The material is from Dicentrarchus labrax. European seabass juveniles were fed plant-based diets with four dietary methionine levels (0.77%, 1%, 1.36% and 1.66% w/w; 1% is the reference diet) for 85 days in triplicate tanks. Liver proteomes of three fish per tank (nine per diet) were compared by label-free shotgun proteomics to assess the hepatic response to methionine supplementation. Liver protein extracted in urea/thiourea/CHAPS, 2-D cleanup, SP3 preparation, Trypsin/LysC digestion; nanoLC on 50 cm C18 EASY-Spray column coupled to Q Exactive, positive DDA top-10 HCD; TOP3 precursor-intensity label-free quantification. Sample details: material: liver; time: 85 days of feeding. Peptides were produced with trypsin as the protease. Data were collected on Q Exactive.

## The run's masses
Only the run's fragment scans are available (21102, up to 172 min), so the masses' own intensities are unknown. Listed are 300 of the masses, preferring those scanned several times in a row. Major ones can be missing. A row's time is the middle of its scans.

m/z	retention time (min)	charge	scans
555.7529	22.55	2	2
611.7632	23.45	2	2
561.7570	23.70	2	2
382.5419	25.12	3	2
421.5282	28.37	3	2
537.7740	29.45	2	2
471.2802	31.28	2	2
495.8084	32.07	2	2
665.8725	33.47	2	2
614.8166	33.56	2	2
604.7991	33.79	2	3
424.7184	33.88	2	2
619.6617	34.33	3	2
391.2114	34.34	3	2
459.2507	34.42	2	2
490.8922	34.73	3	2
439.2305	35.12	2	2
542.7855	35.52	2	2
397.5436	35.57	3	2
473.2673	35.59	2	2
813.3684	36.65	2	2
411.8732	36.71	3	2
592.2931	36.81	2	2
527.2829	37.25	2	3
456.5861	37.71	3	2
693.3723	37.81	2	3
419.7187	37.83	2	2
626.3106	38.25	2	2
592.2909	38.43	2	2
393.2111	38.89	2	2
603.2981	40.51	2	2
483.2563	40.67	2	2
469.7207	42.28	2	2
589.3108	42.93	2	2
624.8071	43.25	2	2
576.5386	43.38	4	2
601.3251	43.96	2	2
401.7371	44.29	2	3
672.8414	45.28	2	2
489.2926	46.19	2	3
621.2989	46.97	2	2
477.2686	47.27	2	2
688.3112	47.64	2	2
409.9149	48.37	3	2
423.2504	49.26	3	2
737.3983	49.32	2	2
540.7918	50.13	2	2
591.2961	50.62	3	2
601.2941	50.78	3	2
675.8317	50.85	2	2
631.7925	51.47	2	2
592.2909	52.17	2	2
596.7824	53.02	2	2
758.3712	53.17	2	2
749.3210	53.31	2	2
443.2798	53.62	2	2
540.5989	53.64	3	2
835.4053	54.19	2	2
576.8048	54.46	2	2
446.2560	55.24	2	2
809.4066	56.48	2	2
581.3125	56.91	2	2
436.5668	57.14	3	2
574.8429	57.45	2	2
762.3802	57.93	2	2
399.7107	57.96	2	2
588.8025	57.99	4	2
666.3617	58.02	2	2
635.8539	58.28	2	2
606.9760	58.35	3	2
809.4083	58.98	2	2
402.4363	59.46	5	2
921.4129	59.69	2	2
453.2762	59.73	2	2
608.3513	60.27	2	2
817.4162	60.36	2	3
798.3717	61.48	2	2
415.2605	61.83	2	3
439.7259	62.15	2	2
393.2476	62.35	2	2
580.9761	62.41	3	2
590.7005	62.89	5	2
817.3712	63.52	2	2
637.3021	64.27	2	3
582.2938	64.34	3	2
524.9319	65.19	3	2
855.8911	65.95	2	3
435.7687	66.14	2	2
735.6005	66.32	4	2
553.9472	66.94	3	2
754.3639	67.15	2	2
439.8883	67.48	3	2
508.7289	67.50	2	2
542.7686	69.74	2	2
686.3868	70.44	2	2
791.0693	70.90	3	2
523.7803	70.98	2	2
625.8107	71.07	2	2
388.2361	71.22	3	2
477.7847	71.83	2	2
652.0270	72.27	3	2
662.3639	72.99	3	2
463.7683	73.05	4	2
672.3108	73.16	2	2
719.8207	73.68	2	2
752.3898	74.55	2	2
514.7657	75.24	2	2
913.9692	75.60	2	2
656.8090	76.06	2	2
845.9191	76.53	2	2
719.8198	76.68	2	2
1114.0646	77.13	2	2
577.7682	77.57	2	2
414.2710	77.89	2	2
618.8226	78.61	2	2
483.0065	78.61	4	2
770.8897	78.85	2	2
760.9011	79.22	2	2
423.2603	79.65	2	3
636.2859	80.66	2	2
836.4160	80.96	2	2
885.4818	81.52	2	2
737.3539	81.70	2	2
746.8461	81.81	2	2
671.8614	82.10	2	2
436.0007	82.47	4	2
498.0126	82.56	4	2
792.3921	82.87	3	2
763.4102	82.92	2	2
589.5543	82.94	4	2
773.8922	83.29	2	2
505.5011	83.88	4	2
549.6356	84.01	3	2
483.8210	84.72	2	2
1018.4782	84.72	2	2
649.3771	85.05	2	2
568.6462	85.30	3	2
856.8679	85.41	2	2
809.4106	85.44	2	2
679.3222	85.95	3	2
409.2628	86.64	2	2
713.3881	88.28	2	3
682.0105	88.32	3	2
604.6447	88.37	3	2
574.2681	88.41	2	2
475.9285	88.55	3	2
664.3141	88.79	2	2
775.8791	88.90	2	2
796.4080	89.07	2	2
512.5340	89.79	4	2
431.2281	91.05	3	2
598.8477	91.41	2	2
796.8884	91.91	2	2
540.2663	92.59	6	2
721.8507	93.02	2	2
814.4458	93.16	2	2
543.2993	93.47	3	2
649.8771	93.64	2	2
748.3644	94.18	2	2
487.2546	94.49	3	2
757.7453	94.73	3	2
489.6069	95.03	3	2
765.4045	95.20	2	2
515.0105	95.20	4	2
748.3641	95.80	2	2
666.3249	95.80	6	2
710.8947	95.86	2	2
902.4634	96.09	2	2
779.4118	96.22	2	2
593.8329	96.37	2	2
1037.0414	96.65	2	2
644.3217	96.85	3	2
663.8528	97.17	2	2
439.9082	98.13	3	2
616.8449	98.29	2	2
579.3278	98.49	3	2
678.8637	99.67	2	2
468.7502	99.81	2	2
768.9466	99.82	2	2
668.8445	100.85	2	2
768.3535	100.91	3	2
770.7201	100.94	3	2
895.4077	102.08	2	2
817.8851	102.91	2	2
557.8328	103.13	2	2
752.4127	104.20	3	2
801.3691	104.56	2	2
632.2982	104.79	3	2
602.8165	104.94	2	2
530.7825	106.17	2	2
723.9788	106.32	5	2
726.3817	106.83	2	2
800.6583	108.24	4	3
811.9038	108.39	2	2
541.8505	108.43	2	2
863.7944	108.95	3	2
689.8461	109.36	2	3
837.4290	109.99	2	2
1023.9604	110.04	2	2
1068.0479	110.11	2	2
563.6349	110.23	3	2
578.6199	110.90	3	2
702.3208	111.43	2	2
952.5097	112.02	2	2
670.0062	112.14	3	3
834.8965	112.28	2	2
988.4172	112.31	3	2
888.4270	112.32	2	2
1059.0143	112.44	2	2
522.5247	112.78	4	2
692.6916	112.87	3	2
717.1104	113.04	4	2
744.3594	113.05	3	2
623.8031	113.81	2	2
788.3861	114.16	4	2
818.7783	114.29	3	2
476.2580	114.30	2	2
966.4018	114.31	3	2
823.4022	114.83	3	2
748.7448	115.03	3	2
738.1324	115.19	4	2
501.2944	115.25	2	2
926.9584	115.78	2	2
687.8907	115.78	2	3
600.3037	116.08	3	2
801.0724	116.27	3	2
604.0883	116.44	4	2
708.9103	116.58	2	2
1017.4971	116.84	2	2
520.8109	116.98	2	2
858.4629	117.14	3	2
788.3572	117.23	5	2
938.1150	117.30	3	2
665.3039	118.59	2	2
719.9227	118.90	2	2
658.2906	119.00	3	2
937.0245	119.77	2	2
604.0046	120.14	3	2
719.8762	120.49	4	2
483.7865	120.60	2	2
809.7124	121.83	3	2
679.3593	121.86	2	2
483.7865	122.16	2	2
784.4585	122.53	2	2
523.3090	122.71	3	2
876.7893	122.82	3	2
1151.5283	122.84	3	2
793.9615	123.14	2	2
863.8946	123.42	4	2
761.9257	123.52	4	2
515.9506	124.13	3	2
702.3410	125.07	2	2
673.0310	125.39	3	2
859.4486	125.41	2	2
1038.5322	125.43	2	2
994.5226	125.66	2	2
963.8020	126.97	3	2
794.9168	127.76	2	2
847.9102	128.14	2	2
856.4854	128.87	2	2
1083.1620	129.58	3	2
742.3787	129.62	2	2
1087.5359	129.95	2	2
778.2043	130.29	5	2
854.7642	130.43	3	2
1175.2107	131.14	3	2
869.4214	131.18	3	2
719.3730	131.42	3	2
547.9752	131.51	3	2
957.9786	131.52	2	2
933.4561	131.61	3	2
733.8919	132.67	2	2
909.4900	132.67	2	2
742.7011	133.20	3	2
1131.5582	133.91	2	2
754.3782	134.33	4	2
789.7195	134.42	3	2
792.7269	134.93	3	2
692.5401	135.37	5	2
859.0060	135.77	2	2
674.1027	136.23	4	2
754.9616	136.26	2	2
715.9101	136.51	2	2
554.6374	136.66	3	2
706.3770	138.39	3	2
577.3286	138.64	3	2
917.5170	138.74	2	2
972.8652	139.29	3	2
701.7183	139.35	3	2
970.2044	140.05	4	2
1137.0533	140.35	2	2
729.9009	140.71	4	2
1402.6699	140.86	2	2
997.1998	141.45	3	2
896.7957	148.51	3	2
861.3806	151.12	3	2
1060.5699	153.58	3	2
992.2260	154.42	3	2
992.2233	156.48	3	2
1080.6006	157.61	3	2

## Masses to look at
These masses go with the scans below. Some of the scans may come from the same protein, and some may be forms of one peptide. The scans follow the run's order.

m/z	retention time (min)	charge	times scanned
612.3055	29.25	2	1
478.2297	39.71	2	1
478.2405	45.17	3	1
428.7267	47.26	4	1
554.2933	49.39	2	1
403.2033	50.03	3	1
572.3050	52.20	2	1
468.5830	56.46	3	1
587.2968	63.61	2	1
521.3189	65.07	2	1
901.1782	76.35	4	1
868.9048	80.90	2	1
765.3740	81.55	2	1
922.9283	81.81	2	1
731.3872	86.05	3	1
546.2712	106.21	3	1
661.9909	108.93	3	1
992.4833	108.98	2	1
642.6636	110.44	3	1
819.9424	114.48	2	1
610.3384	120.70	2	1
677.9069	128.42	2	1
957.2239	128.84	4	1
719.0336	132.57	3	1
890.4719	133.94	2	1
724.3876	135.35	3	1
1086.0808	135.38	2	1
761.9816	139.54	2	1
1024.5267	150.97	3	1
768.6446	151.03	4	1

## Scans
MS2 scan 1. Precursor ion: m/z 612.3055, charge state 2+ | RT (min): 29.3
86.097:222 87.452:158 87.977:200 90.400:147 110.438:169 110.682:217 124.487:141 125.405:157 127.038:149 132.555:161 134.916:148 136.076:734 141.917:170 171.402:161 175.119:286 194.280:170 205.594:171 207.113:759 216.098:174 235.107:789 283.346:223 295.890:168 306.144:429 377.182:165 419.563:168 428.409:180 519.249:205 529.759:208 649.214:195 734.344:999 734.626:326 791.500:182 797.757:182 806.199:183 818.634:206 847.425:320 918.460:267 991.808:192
Ions assigned: 86.097 L/I immonium | 136.076 Y immonium | 175.119 y1 | 207.113 a2 | 216.098 int TN | 235.107 b2 | 306.144 b3 | 377.182 b4 | 519.249 y4 | 734.344 y6 | 847.425 y7 | 918.460 y8
Peptide: AYAALTNEQSR (prob. 99%)

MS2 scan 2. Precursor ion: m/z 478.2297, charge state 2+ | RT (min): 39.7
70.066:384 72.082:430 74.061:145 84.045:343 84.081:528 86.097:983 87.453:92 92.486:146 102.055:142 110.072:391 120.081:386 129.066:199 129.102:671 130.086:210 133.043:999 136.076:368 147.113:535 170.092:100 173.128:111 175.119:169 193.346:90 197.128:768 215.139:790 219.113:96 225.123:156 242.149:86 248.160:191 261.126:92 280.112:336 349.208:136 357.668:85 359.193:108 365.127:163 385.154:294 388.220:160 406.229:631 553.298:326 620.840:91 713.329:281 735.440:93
Ions assigned: 74.061 T immonium | 84.045 E-H2O immonium | 84.081 K-NH3 immonium | 86.097 L/I immonium | 102.055 a1 | 120.081 F immonium | 129.102 y1-H2O | 130.086 y1-NH3 | 133.043 C(cam) immonium | 147.113 y1 | 215.139 a2 | 225.123 b2-H2O | 248.160 y2 | 349.208 y3 | 365.127 int C[Carbamidomethyl]FG | 385.154 b3-H2O | 388.220 y4-H2O | 406.229 y4 | 553.298 y5 | 713.329 y6
Peptide: EIC[Carbamidomethyl]FGTTK (prob. 99%)

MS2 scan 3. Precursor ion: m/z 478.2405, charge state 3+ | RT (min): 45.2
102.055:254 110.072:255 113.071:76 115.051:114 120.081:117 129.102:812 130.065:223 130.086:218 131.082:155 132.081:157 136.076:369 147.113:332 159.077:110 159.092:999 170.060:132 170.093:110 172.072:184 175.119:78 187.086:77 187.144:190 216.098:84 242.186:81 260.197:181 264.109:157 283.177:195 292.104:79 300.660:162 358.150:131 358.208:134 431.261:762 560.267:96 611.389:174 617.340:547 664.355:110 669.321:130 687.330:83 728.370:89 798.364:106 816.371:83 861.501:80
Ions assigned: 102.055 E immonium | 115.051 b2 | 129.102 y1-H2O | 130.086 y1-NH3 | 131.082 int GT-CO | 147.113 y1 | 159.077 int GT | 159.092 W immonium | 172.072 int GN | 216.098 b3 | 242.186 y2-H2O | 260.197 y2 | 300.660 y5-NH3(2+) | 358.150 int WGN | 431.261 y4 | 617.340 y5 | 669.321 b7-H2O | 687.330 b7 | 728.370 y6-H2O | 798.364 b8-H2O | 816.371 b8
Peptide: GGTLKDDEWGNIK (prob. 99%)

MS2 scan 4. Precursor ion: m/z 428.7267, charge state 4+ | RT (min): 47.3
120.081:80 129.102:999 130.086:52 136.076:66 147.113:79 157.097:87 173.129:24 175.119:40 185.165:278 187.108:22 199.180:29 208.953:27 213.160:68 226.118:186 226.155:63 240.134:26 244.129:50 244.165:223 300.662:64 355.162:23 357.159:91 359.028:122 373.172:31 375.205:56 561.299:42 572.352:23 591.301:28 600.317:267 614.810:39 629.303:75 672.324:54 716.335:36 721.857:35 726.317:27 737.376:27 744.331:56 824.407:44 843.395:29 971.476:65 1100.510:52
Ions assigned: 120.081 F immonium | 129.102 a2 | 130.086 y1-NH3 | 147.113 y1 | 157.097 b2 | 185.165 int VI-CO | 213.160 int VI | 226.118 int PQ | 226.155 y2-H2O | 244.129 int DK | 244.165 y2 | 300.662 y5(2+) | 355.162 int DKE-H2O | 357.159 int PQM | 373.172 int DKE | 375.205 y3 | 600.317 y5 | 614.810 y10(2+) | 672.324 y11(2+) | 721.857 y12(2+) | 737.376 y6 | 824.407 y7 | 971.476 y8 | 1100.510 y9
Peptide: GVIVDKEFSHPQMPK (prob. 99%)

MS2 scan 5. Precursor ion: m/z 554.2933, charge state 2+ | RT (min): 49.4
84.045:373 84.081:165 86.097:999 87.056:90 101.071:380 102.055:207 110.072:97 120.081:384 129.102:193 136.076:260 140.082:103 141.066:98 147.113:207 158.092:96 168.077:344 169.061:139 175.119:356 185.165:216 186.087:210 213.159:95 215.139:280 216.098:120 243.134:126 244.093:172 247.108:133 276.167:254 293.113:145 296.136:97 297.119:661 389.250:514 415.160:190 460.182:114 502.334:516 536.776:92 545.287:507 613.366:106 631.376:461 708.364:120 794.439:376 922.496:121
Ions assigned: 84.045 E-H2O immonium | 86.097 L/I immonium | 101.071 a1 | 102.055 E immonium | 136.076 Y immonium | 158.092 a2 | 168.077 b2-H2O | 169.061 b2-NH3 | 175.119 y1 | 186.087 b2 | 215.139 int LT | 243.134 int EI | 276.167 y2 | 293.113 int YE | 296.136 b3-H2O | 297.119 b3-NH3 | 389.250 y3 | 460.182 b4-NH3 | 502.334 y4 | 545.287 prec-H2O(2+) | 613.366 y5-H2O | 631.376 y5 | 794.439 y6 | 922.496 y7
Peptide: QGQYEILTR (prob. 99%)

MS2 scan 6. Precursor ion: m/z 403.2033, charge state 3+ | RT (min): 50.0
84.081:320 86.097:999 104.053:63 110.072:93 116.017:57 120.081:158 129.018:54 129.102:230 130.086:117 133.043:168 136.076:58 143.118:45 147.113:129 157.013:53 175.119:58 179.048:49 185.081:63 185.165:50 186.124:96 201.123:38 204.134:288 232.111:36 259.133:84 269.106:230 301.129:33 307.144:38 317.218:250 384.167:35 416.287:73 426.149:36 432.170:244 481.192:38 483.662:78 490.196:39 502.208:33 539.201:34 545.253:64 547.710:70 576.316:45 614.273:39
Ions assigned: 84.081 K-NH3 immonium | 86.097 L/I immonium | 104.053 M immonium | 110.072 H immonium | 129.102 y1-H2O | 130.086 y1-NH3 | 133.043 C(cam) immonium | 136.076 Y immonium | 147.113 y1 | 186.124 y2-H2O | 201.123 int IS | 204.134 y2 | 269.106 b2 | 301.129 int HY | 317.218 y3 | 416.287 y4 | 432.170 b3 | 545.253 b4 | 576.316 y5 | 614.273 b5-H2O
Peptide: MHYISC[Carbamidomethyl]VLGK (prob. 99%)

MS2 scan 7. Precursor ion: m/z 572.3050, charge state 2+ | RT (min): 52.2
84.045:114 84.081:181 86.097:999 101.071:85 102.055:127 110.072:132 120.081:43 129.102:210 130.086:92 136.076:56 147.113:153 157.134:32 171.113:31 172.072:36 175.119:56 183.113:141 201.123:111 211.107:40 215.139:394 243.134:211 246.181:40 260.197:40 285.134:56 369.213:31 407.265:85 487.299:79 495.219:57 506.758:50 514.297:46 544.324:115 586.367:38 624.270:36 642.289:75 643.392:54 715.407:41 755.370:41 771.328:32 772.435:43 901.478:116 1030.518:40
Ions assigned: 84.045 E-H2O immonium | 84.081 K-NH3 immonium | 86.097 L/I immonium | 102.055 E immonium | 110.072 H immonium | 120.081 F immonium | 129.102 y1-H2O | 130.086 y1-NH3 | 147.113 y1 | 215.139 a2 | 243.134 b2 | 260.197 y2 | 285.134 int HF | 407.265 y3 | 495.219 int EEVH | 506.758 y8-H2O(2+) | 544.324 y4 | 643.392 y5 | 772.435 y6 | 901.478 y7 | 1030.518 y8
Peptide: LEEEVHFLK (prob. 99%)

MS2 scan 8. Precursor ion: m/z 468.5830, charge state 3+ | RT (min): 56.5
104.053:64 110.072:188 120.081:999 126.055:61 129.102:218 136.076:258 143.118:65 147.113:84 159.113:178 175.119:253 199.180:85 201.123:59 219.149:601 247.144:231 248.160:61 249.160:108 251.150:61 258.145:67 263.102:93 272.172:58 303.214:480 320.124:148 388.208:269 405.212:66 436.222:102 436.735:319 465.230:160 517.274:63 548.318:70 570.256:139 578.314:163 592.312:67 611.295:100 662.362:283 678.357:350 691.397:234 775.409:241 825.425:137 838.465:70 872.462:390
Ions assigned: 120.081 F immonium | 136.076 Y immonium | 175.119 y1 | 219.149 a2 | 247.144 b2 | 263.102 int FD | 303.214 y2 | 320.124 int FDG | 388.208 y6(2+) | 436.735 y7(2+) | 570.256 int PPPYD | 678.357 y5 | 775.409 y6 | 872.462 y7
Peptide: VFDGIPPPYDKR (prob. 99%)

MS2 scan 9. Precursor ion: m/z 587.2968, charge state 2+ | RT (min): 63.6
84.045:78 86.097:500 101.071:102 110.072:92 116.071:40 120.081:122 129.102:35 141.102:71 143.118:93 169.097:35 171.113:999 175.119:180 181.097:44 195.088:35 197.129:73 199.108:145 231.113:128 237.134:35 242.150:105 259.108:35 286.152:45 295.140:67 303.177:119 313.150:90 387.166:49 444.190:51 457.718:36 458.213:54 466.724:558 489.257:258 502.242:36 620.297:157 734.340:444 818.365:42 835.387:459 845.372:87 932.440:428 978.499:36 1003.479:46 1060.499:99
Ions assigned: 84.045 Q-NH3 immonium | 86.097 L/I immonium | 101.071 Q immonium | 141.102 int AP-CO | 143.118 a2 | 169.097 int AP | 171.113 b2 | 175.119 y1 | 181.097 int PT-H2O | 199.108 int PT | 242.150 b3 | 286.152 y2-NH3 | 295.140 int PTN-H2O | 303.177 y2 | 313.150 int PTN | 444.190 int PTNM | 457.718 y7-H2O(2+) | 458.213 y7-NH3(2+) | 466.724 y7(2+) | 489.257 y3 | 502.242 y8(2+) | 620.297 y4 | 734.340 y5 | 818.365 y6-NH3 | 835.387 y6 | 932.440 y7 | 1003.479 y8 | 1060.499 y9
Peptide: LGAPTNMWQR (prob. 99%)

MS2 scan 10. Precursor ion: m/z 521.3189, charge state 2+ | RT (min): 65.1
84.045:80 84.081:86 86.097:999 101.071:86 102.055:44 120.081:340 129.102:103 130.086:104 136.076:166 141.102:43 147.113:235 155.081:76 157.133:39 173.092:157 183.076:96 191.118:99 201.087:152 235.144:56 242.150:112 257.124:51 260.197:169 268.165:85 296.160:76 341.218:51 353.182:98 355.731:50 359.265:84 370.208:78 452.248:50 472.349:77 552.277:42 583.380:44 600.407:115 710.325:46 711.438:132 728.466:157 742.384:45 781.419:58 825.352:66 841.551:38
Ions assigned: 84.045 E-H2O immonium | 84.081 K-NH3 immonium | 86.097 L/I immonium | 101.071 Q immonium | 102.055 a1 | 129.102 y1-H2O | 130.086 y1-NH3 | 147.113 y1 | 173.092 a2 | 183.076 b2-H2O | 201.087 b2 | 242.150 int IQ | 257.124 int QQ | 260.197 y2 | 296.160 b3-H2O | 341.218 int QLV | 359.265 y3 | 370.208 int IQQ | 472.349 y4 | 552.277 b5-H2O | 583.380 y5-NH3 | 600.407 y5 | 711.438 y6-NH3 | 728.466 y6 | 841.551 y7
Peptide: EAIQQLVIK (prob. 99%)

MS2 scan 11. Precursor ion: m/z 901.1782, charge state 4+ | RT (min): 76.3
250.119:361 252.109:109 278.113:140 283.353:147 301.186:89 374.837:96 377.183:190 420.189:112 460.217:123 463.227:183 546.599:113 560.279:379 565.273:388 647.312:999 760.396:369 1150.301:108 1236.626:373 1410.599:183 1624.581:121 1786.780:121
Ions assigned: 250.119 a2 | 278.113 b2 | 377.183 b3 | 460.217 b4-H2O | 463.227 y5 | 560.279 y6 | 647.312 y7 | 760.396 y8 | 1410.599 y13
Peptide: NYVTVLDSTSHKPTAGPAGPPTPDC[Carbamidomethyl]DYISPSGSGR (prob. 60%)

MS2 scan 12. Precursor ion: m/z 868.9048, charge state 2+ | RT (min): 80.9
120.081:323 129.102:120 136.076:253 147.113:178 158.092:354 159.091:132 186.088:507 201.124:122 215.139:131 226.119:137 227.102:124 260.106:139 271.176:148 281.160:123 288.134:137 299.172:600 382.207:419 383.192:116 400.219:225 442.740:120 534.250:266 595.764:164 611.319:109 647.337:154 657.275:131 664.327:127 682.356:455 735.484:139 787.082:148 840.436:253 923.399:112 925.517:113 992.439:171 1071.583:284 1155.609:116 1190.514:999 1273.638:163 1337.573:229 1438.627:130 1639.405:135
Ions assigned: 120.081 F immonium | 129.102 y1-H2O | 147.113 y1 | 158.092 a2 | 186.088 b2 | 201.124 y2-NH3 | 215.139 int LT | 271.176 a3 | 281.160 b3-H2O | 299.172 b3 | 382.207 b4-H2O | 383.192 b4-NH3 | 400.219 b4 | 534.250 y5 | 595.764 y11(2+) | 647.337 y6 | 657.275 int PDDSEI | 1190.514 y11 | 1337.573 y12 | 1438.627 y13
Peptide: NALTFPDDSEISNDAK (prob. 90%)

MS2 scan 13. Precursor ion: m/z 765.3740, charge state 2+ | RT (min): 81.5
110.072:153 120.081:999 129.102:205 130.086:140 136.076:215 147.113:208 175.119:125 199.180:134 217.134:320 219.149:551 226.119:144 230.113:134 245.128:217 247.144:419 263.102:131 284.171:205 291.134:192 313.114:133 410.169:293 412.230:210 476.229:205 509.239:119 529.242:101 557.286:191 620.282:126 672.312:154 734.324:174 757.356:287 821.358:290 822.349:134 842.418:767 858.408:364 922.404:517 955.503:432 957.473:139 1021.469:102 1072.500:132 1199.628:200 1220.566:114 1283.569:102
Ions assigned: 110.072 H immonium | 120.081 F immonium | 129.102 y1-H2O | 130.086 y1-NH3 | 147.113 y1 | 284.171 y2 | 313.114 b3-H2O | 410.169 b4-H2O | 557.286 y4 | 672.312 y5 | 842.418 y7 | 955.503 y8 | 1199.628 y10
Peptide: ESNPFLGIDC[Carbamidomethyl]LHK (prob. 99%)

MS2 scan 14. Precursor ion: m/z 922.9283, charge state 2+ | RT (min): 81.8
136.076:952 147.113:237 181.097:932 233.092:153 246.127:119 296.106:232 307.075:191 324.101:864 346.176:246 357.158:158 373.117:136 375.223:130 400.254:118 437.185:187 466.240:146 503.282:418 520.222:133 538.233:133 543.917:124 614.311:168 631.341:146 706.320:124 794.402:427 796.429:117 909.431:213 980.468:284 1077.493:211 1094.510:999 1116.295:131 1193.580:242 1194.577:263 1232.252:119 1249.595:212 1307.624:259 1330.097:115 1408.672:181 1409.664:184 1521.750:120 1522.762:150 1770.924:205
Ions assigned: 136.076 Y immonium | 147.113 y1 | 296.106 a2 | 324.101 b2 | 375.223 y3 | 437.185 b3 | 503.282 y5 | 520.222 b4-H2O | 538.233 b4 | 614.311 y6-NH3 | 631.341 y6 | 794.402 y7 | 909.431 y8 | 980.468 y9 | 1077.493 y10-NH3 | 1094.510 y10 | 1193.580 y11 | 1194.577 y11 isotope | 1307.624 y12 | 1408.672 y13 | 1409.664 y13 isotope | 1521.750 y14 | 1522.762 y14 isotope
Peptide: YC[Carbamidomethyl]LTNVNADYQGALDK (prob. 99%)

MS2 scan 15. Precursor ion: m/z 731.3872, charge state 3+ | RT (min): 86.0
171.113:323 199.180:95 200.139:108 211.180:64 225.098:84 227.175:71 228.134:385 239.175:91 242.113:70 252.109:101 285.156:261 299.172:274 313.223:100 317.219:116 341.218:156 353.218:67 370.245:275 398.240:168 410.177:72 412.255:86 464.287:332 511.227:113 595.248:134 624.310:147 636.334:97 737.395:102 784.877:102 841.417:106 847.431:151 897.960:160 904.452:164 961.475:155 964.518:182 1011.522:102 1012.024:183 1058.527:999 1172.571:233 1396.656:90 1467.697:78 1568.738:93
Ions assigned: no assignments
Peptide: no confident match

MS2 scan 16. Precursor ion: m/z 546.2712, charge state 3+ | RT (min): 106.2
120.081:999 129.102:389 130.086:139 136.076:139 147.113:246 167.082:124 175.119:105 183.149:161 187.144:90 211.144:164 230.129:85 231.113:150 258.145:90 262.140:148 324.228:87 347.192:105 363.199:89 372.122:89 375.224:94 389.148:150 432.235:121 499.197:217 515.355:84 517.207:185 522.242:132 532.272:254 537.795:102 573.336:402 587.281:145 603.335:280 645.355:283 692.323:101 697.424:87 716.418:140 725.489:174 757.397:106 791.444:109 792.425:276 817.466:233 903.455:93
Ions assigned: 120.081 F immonium | 129.102 y1-H2O | 130.086 y1-NH3 | 147.113 y1 | 258.145 y2-H2O | 347.192 y3 | 372.122 b3-NH3 | 389.148 b3 | 499.197 b4-H2O | 517.207 b4 | 532.272 y5 | 645.355 y6 | 792.425 y7 | 903.455 y8-NH3
Peptide: QMEQISQFLNAAEK (prob. 99%)
Probable co-eluting peptide: QFTIDLLDK, charge 2, m/z 546.80; its peaks: 262.140 y2 | 375.224 y3 | 603.335 y5 | 716.418 y6 | 817.466 y7

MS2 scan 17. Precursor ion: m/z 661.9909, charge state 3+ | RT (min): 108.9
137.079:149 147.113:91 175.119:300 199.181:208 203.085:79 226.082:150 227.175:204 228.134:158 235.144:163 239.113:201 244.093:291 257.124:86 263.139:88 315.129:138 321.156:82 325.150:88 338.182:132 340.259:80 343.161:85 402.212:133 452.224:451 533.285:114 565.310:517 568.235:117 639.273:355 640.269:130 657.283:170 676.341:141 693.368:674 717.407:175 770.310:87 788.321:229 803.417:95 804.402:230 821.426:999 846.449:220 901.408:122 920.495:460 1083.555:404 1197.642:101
Ions assigned: 175.119 y1 | 203.085 int AM | 226.082 b2-H2O | 228.134 int VQ | 235.144 int YV-CO | 244.093 b2 | 257.124 int QQ | 263.139 int YV | 315.129 int DQA | 321.156 y2-NH3 | 325.150 b3-H2O | 338.182 y2 | 343.161 b3 | 452.224 y3 | 565.310 y4 | 568.235 b5-H2O | 639.273 b6-H2O | 657.283 b6 | 676.341 y5-NH3 | 693.368 y5 | 770.310 b7-H2O | 788.321 b7 | 804.402 y6-NH3 | 821.426 y6 | 901.408 b8 | 920.495 y7 | 1083.555 y8
Peptide: ENVDQAMIYVQQINYR (prob. 99%)

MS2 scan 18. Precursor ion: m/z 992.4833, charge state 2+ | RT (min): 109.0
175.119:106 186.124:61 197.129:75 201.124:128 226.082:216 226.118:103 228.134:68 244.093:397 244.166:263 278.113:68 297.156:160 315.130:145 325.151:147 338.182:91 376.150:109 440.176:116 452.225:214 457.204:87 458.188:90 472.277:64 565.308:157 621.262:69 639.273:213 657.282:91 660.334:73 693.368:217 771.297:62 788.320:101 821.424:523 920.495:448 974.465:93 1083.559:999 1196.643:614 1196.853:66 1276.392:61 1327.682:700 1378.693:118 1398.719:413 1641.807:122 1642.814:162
Same neutral mass as scan 17, at another charge and at about the same time. The peaks in common include scan 17's y1, y2, y3, y4, y5, y6, y7 and y8.
Ions assigned: 175.119 y1 | 226.082 b2-H2O | 228.134 int VQ | 244.093 b2 | 278.113 int NY | 315.130 int DQA | 325.151 b3-H2O | 338.182 y2 | 440.176 b4-H2O | 452.225 y3 | 457.204 int NVDQ | 458.188 b4 | 565.308 y4 | 639.273 b6-H2O | 657.282 b6 | 693.368 y5 | 771.297 b7-NH3 | 788.320 b7 | 821.424 y6 | 920.495 y7 | 1083.559 y8 | 1196.643 y9 | 1327.682 y10 | 1398.719 y11 | 1641.807 y13 | 1642.814 y13 isotope
Peptide: ENVDQAMIYVQQINYR (prob. 99%)

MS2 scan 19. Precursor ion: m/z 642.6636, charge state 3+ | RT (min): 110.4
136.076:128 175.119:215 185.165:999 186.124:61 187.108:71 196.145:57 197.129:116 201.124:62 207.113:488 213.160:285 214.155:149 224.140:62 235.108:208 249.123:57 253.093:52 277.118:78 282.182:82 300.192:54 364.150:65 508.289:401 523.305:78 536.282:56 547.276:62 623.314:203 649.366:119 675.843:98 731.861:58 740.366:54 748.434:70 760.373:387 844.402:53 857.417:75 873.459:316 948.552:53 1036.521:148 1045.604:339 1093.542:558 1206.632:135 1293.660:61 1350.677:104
Ions assigned: 136.076 Y immonium | 175.119 y1 | 185.165 a2 | 187.108 int VS | 201.124 int SL | 207.113 int SF-CO | 213.160 b2 | 235.108 int SF | 249.123 int FE-CO | 253.093 int HN[Deamidated] | 277.118 int FE | 282.182 b3-H2O | 300.192 b3 | 364.150 int SFE | 508.289 y4 | 547.276 y9(2+) | 623.314 y5 | 675.843 y12(2+) | 740.366 y13(2+) | 760.373 y6 | 857.417 y15(2+) | 873.459 y7 | 1036.521 y8 | 1093.542 y9 | 1206.632 y10 | 1293.660 y11 | 1350.677 y12
Peptide: LVSFEGSLGYLHN[Deamidated]GLYR (prob. 99%)

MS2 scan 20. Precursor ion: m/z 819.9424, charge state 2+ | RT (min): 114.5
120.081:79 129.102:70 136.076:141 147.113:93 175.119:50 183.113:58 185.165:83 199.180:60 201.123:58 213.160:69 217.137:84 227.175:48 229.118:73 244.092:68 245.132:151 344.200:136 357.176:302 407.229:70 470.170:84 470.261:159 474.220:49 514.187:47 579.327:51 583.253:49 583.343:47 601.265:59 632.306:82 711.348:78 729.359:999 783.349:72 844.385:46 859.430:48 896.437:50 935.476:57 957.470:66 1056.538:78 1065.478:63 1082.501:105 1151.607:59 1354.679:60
Ions assigned: 129.102 y1-H2O | 147.113 y1 | 185.165 int LV-CO | 199.180 int IL-CO | 201.123 a2 | 213.160 int LV | 227.175 int IL | 229.118 b2 | 244.092 int DQ | 357.176 b3 | 470.170 int DPPC[Carbamidomethyl] | 470.261 b4 | 583.253 int PPC[Carbamidomethyl]DL | 583.343 b5 | 632.306 y5 | 711.348 y6-H2O | 729.359 y6 | 844.385 y7 | 957.470 y8 | 1056.538 y9 | 1151.607 y10-H2O
Peptide: LDQILVLDPPC[Carbamidomethyl]DLK (prob. 99%)

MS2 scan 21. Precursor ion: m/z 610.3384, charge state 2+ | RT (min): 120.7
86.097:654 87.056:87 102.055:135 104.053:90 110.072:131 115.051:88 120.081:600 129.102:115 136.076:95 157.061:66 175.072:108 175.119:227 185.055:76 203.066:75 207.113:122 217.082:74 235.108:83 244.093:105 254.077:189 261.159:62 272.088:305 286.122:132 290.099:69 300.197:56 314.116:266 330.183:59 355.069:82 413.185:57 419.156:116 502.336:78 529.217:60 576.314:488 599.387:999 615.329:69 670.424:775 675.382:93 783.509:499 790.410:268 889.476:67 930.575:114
Ions assigned: 86.097 L/I immonium | 120.081 F immonium | 175.072 a2 | 175.119 y1 | 185.055 b2-H2O | 203.066 b2 | 207.113 int SF-CO | 235.108 int SF | 261.159 int FL | 272.088 b3-H2O | 290.099 b3 | 300.197 y5(2+) | 419.156 b4-H2O | 502.336 y4 | 599.387 y5 | 670.424 y6 | 783.509 y7 | 930.575 y8
Peptide: DSSFLAPILTR (prob. 99%)

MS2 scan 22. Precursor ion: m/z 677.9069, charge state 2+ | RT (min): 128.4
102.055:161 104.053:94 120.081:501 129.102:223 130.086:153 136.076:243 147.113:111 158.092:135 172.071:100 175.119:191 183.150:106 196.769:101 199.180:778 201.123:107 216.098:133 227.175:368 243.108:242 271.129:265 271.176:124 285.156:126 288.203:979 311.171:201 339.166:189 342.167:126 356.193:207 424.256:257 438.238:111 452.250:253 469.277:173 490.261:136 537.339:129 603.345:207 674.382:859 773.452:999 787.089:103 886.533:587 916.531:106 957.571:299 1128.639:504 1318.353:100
Ions assigned: 158.092 y1-NH3 | 172.071 int GN | 175.119 y1 | 199.180 a2 | 201.123 int LS | 227.175 b2 | 243.108 int GNA | 271.176 y2-NH3 | 285.156 int LGN | 288.203 y2 | 356.193 int LGNA | 452.250 b5-NH3 | 469.277 b5 | 490.261 y4 | 603.345 y5 | 674.382 y6 | 773.452 y7 | 886.533 y8 | 957.571 y9 | 1128.639 y11
Peptide: LLGNALVALSDLR (prob. 99%)

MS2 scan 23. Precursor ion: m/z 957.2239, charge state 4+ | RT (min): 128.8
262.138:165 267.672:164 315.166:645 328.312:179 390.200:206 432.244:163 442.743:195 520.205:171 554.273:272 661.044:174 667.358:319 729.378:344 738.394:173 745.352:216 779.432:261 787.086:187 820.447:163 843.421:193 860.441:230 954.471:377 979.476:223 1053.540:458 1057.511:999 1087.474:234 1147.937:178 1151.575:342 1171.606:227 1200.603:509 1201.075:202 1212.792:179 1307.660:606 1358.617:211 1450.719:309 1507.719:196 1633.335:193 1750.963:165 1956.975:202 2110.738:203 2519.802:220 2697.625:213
Ions assigned: 262.138 y2 | 315.166 y3-H2O | 432.244 y4 | 554.273 b5 | 667.358 b6 | 729.378 y7 | 738.394 b7 | 843.421 y8 | 954.471 b9 | 1053.540 b10 | 1057.511 y10 | 1200.603 b11
Peptide: HGYPVIATDVFPESC[Carbamidomethyl]KEVQELGAQIVDNPAEVADK (prob. 90%)

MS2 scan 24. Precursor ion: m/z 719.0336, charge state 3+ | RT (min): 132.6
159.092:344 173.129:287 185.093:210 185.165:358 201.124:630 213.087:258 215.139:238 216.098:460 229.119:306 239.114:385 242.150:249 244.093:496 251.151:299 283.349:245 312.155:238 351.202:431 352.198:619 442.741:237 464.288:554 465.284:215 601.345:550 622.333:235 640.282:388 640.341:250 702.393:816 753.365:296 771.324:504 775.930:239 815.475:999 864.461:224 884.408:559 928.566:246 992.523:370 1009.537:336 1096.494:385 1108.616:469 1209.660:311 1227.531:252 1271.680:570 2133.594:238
Ions assigned: 159.092 W immonium | 173.129 a2 | 185.093 int PD-CO | 201.124 b2 | 213.087 int PD | 215.139 int IT | 239.114 int TH | 251.151 int HL | 351.202 y3 | 352.198 int ITH | 464.288 y4 | 465.284 int IITH | 601.345 y5 | 702.393 y6 | 753.365 b7 | 815.475 y7 | 884.408 b8 | 928.566 y8 | 1096.494 b10 | 1227.531 b11 | 1271.680 y11
Peptide: ISGWTHAMPDMIITHLFGK (prob. 99%)

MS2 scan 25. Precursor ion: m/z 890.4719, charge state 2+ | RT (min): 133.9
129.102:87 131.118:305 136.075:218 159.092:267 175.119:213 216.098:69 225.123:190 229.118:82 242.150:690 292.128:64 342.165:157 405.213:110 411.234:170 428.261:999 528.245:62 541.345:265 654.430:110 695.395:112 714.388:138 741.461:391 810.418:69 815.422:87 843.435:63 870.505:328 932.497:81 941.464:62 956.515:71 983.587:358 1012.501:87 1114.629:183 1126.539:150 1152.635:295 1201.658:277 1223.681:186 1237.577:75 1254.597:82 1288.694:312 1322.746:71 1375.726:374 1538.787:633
Ions assigned: 136.075 Y immonium | 175.119 y1 | 225.123 b2-NH3 | 242.150 b2 | 292.128 int QY | 405.213 b3 | 411.234 y4-NH3 | 428.261 y4 | 541.345 y5 | 654.430 y6 | 741.461 y7 | 870.505 y8 | 983.587 y9 | 1114.629 y10 | 1201.658 y11 | 1288.694 y12 | 1375.726 y13 | 1538.787 y14
Peptide: IQYSSSMLESLLPGVR (prob. 99%)

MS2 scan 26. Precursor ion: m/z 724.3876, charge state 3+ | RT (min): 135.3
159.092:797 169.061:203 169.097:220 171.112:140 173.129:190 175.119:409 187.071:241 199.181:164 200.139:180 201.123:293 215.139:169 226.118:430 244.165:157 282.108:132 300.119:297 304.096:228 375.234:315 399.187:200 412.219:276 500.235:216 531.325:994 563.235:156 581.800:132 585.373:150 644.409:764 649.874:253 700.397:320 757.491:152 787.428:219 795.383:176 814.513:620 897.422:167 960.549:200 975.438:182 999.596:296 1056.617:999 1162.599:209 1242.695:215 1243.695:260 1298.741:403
Ions assigned: 159.092 W immonium | 171.112 int GL | 173.129 int TV-CO | 175.119 y1 | 201.123 int TV | 300.119 b3-H2O | 375.234 y3 | 399.187 b4-H2O | 412.219 int PSNL | 500.235 b5-H2O | 531.325 y5 | 644.409 y6 | 757.491 y7 | 814.513 y8 | 999.596 y10 | 1056.617 y11 | 1242.695 y12 | 1243.695 y12 isotope
Peptide: ESTVTPSNLWGGQGLLGVSIR (prob. 90%)

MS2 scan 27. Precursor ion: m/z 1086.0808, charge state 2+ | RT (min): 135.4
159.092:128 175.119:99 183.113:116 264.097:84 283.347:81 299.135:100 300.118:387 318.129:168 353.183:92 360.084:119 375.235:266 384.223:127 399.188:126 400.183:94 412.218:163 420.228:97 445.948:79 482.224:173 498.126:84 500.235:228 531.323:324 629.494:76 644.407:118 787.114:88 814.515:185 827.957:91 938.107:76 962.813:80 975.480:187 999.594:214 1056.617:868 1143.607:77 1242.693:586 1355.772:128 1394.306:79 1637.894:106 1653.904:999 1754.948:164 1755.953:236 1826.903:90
Same neutral mass as scan 26, in a different charge state and at about the same time. Recurring here: that scan's y1, y3, y5, y6, y8, y10, y11 and y12.
Ions assigned: 159.092 W immonium | 175.119 y1 | 299.135 int PSN | 300.118 b3-H2O | 318.129 b3 | 375.235 y3 | 399.188 b4-H2O | 400.183 int TPSN | 412.218 int PSNL | 500.235 b5-H2O | 531.323 y5 | 644.407 y6 | 814.515 y8 | 999.594 y10 | 1056.617 y11 | 1242.693 y12 | 1355.772 y13 | 1653.904 y16 | 1754.948 y17 | 1755.953 y17 isotope
Peptide: ESTVTPSNLWGGQGLLGVSIR (prob. 99%)

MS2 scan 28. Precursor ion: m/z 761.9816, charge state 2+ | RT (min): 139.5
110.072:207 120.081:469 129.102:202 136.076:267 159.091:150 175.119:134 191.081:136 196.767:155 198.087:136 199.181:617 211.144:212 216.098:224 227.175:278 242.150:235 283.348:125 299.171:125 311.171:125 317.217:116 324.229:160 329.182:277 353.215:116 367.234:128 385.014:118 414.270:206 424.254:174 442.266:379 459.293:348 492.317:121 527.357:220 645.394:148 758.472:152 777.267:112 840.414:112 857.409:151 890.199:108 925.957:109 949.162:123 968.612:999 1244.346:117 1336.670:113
Ions assigned: 129.102 y1-H2O | 198.087 int GSA-H2O | 199.181 a2 | 216.098 int GSA | 227.175 b2 | 299.171 int VAQ | 324.229 int LPL | 329.182 int LGSA | 353.215 b4-H2O | 414.270 a5 | 424.254 b5-H2O | 442.266 b5 | 459.293 y4 | 645.394 y6 | 758.472 y7 | 968.612 y9
Peptide: LLGSALPLLSVAQLK (prob. 90%)

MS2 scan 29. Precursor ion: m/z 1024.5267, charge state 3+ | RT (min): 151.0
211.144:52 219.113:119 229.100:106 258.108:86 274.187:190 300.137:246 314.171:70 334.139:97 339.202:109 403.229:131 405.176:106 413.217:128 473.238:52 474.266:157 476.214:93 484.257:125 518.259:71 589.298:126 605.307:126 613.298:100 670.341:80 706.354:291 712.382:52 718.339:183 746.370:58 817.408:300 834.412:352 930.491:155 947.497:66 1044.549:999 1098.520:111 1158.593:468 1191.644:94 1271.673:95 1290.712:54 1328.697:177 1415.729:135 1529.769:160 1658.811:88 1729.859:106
Ions assigned: 211.144 int IP | 219.113 b2 | 229.100 int PM | 258.108 int ADA | 274.187 y2 | 300.137 int PMA | 314.171 int ALE | 334.139 int FAD | 339.202 int PIQ | 403.229 y3 | 405.176 b4 | 474.266 y4 | 476.214 b5 | 484.257 int PMALA | 589.298 b6 | 605.307 y5 | 613.298 int PMALAE | 706.354 y6 | 718.339 b7 | 817.408 b8 | 834.412 y7 | 930.491 b9 | 947.497 y8 | 1044.549 y9 | 1158.593 b11 | 1271.673 y11 | 1328.697 y12 | 1415.729 y13 | 1529.769 y14 | 1658.811 y15 | 1729.859 y16
Peptide: AFADALEVIPMALAENSGLNPIQTMAEVR (prob. 99%)

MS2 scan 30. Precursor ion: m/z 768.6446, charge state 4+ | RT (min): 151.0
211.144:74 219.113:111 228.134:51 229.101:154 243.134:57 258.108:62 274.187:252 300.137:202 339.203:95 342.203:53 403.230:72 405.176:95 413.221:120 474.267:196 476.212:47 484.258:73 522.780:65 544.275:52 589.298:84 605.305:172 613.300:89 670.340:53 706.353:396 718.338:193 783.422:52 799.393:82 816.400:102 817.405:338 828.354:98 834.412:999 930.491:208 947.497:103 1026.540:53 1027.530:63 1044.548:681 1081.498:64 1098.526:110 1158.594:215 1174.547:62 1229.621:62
The same neutral mass as scan 29, in a different charge state and at about the same time. Shared peaks include scan 29's y2, y3, y4, y5, y6, y7, y8 and y9.
Ions assigned: 211.144 int IP | 219.113 b2 | 228.134 int LN | 229.101 int PM | 243.134 int LE | 258.108 int ADA | 274.187 y2 | 300.137 int PMA | 339.203 int PIQ | 342.203 int LEV | 403.230 y3 | 405.176 b4 | 413.221 int IPMA | 474.267 y4 | 476.212 b5 | 484.258 int PMALA | 522.780 y9(2+) | 589.298 b6 | 605.305 y5 | 613.300 int PMALAE | 706.353 y6 | 718.338 b7 | 799.393 b8-H2O | 816.400 y7-H2O | 817.405 b8 | 834.412 y7 | 930.491 b9 | 947.497 y8 | 1026.540 y9-H2O | 1044.548 y9 | 1158.594 b11 | 1229.621 b12
Peptide: AFADALEVIPMALAENSGLNPIQTMAEVR (prob. 99%)

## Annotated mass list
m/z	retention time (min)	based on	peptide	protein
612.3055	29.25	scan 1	AYAALTNEQSR	sec63
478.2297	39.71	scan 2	EIC[Carbamidomethyl]FGTTK	T-complex protein 1 subunit epsilon (A0A8C4HYI5)
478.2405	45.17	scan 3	GGTLKDDEWGNIK	Ubiquitin carboxyl-terminal hydrolase (A0A8C4E475)
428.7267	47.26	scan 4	GVIVDKEFSHPQMPK	T-complex protein 1 subunit epsilon (A0A8C4HYI5)
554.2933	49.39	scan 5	QGQYEILTR	ITIH3
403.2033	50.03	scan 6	MHYISC[Carbamidomethyl]VLGK	ankmy2a
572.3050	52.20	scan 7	LEEEVHFLK	C-type lectin domain-containing protein (A0A8C4DX03)
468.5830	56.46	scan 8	VFDGIPPPYDKR	Large ribosomal subunit protein uL13 (A0A8C4DAL9)
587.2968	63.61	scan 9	LGAPTNMWQR	DEP domain-containing protein (A0A8C4DD34)
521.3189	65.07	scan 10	EAIQQLVIK	ndrg1a
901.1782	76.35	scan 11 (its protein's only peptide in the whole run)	NYVTVLDSTSHKPTAGPAGPPTPDC[Carbamidomethyl]DYISPSGSGR (uncertain)	NCK1, if the peptide is right (rests on one peptide)
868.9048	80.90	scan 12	NALTFPDDSEISNDAK	rock1
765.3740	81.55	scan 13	ESNPFLGIDC[Carbamidomethyl]LHK	T-complex protein 1 subunit epsilon (A0A8C4HYI5)
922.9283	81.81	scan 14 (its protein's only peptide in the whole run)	YC[Carbamidomethyl]LTNVNADYQGALDK	Ig-like domain-containing protein (A0A8P4GT64) (rests on one peptide)
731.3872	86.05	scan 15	no label	-
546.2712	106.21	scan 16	QMEQISQFLNAAEK	tagln
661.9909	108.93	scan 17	ENVDQAMIYVQQINYR	ITIH3
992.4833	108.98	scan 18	ENVDQAMIYVQQINYR	ITIH3
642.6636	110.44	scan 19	LVSFEGSLGYLHN[Deamidated]GLYR	si:ch211-117n7.7
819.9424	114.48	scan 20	LDQILVLDPPC[Carbamidomethyl]DLK	VAPA
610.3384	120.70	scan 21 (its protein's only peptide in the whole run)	DSSFLAPILTR	mest (rests on one peptide)
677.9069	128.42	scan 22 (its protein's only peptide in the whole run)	LLGNALVALSDLR	BCL2-associated athanogene 6 (A0A8C4GNN7) (rests on one peptide)
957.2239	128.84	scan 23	HGYPVIATDVFPESC[Carbamidomethyl]KEVQELGAQIVDNPAEVADK	hibadhb
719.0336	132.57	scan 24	ISGWTHAMPDMIITHLFGK	ndrg1a
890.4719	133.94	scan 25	IQYSSSMLESLLPGVR	npepps
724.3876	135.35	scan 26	ESTVTPSNLWGGQGLLGVSIR	PDZ GRASP-type domain-containing protein (A0A8C4DF36)
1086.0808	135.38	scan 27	ESTVTPSNLWGGQGLLGVSIR	PDZ GRASP-type domain-containing protein (A0A8C4DF36)
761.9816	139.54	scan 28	LLGSALPLLSVAQLK	mybbp1a
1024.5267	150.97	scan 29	AFADALEVIPMALAENSGLNPIQTMAEVR	T-complex protein 1 subunit epsilon (A0A8C4HYI5)
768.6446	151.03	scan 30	AFADALEVIPMALAENSGLNPIQTMAEVR	T-complex protein 1 subunit epsilon (A0A8C4HYI5)

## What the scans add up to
- Scans 2, 4, 13, 29 and 30: 4 peptides of T-complex protein 1 subunit epsilon (A0A8C4HYI5). These scans cover residues 253-267, 387-394, 476-504 and 510-522 of its 567 residues.
- Scans 5, 17 and 18: 2 peptides of Inter-alpha-trypsin inhibitor heavy chain H3 (ITIH3, E6ZFW4). These scans cover residues 102-110 and 279-294 of its 836 residues.
- Scans 10 and 24: 2 peptides of N-myc downstream regulated 1a (ndrg1a, A0A8C4I191). These scans cover residues 129-137 and 284-302 of its 504 residues.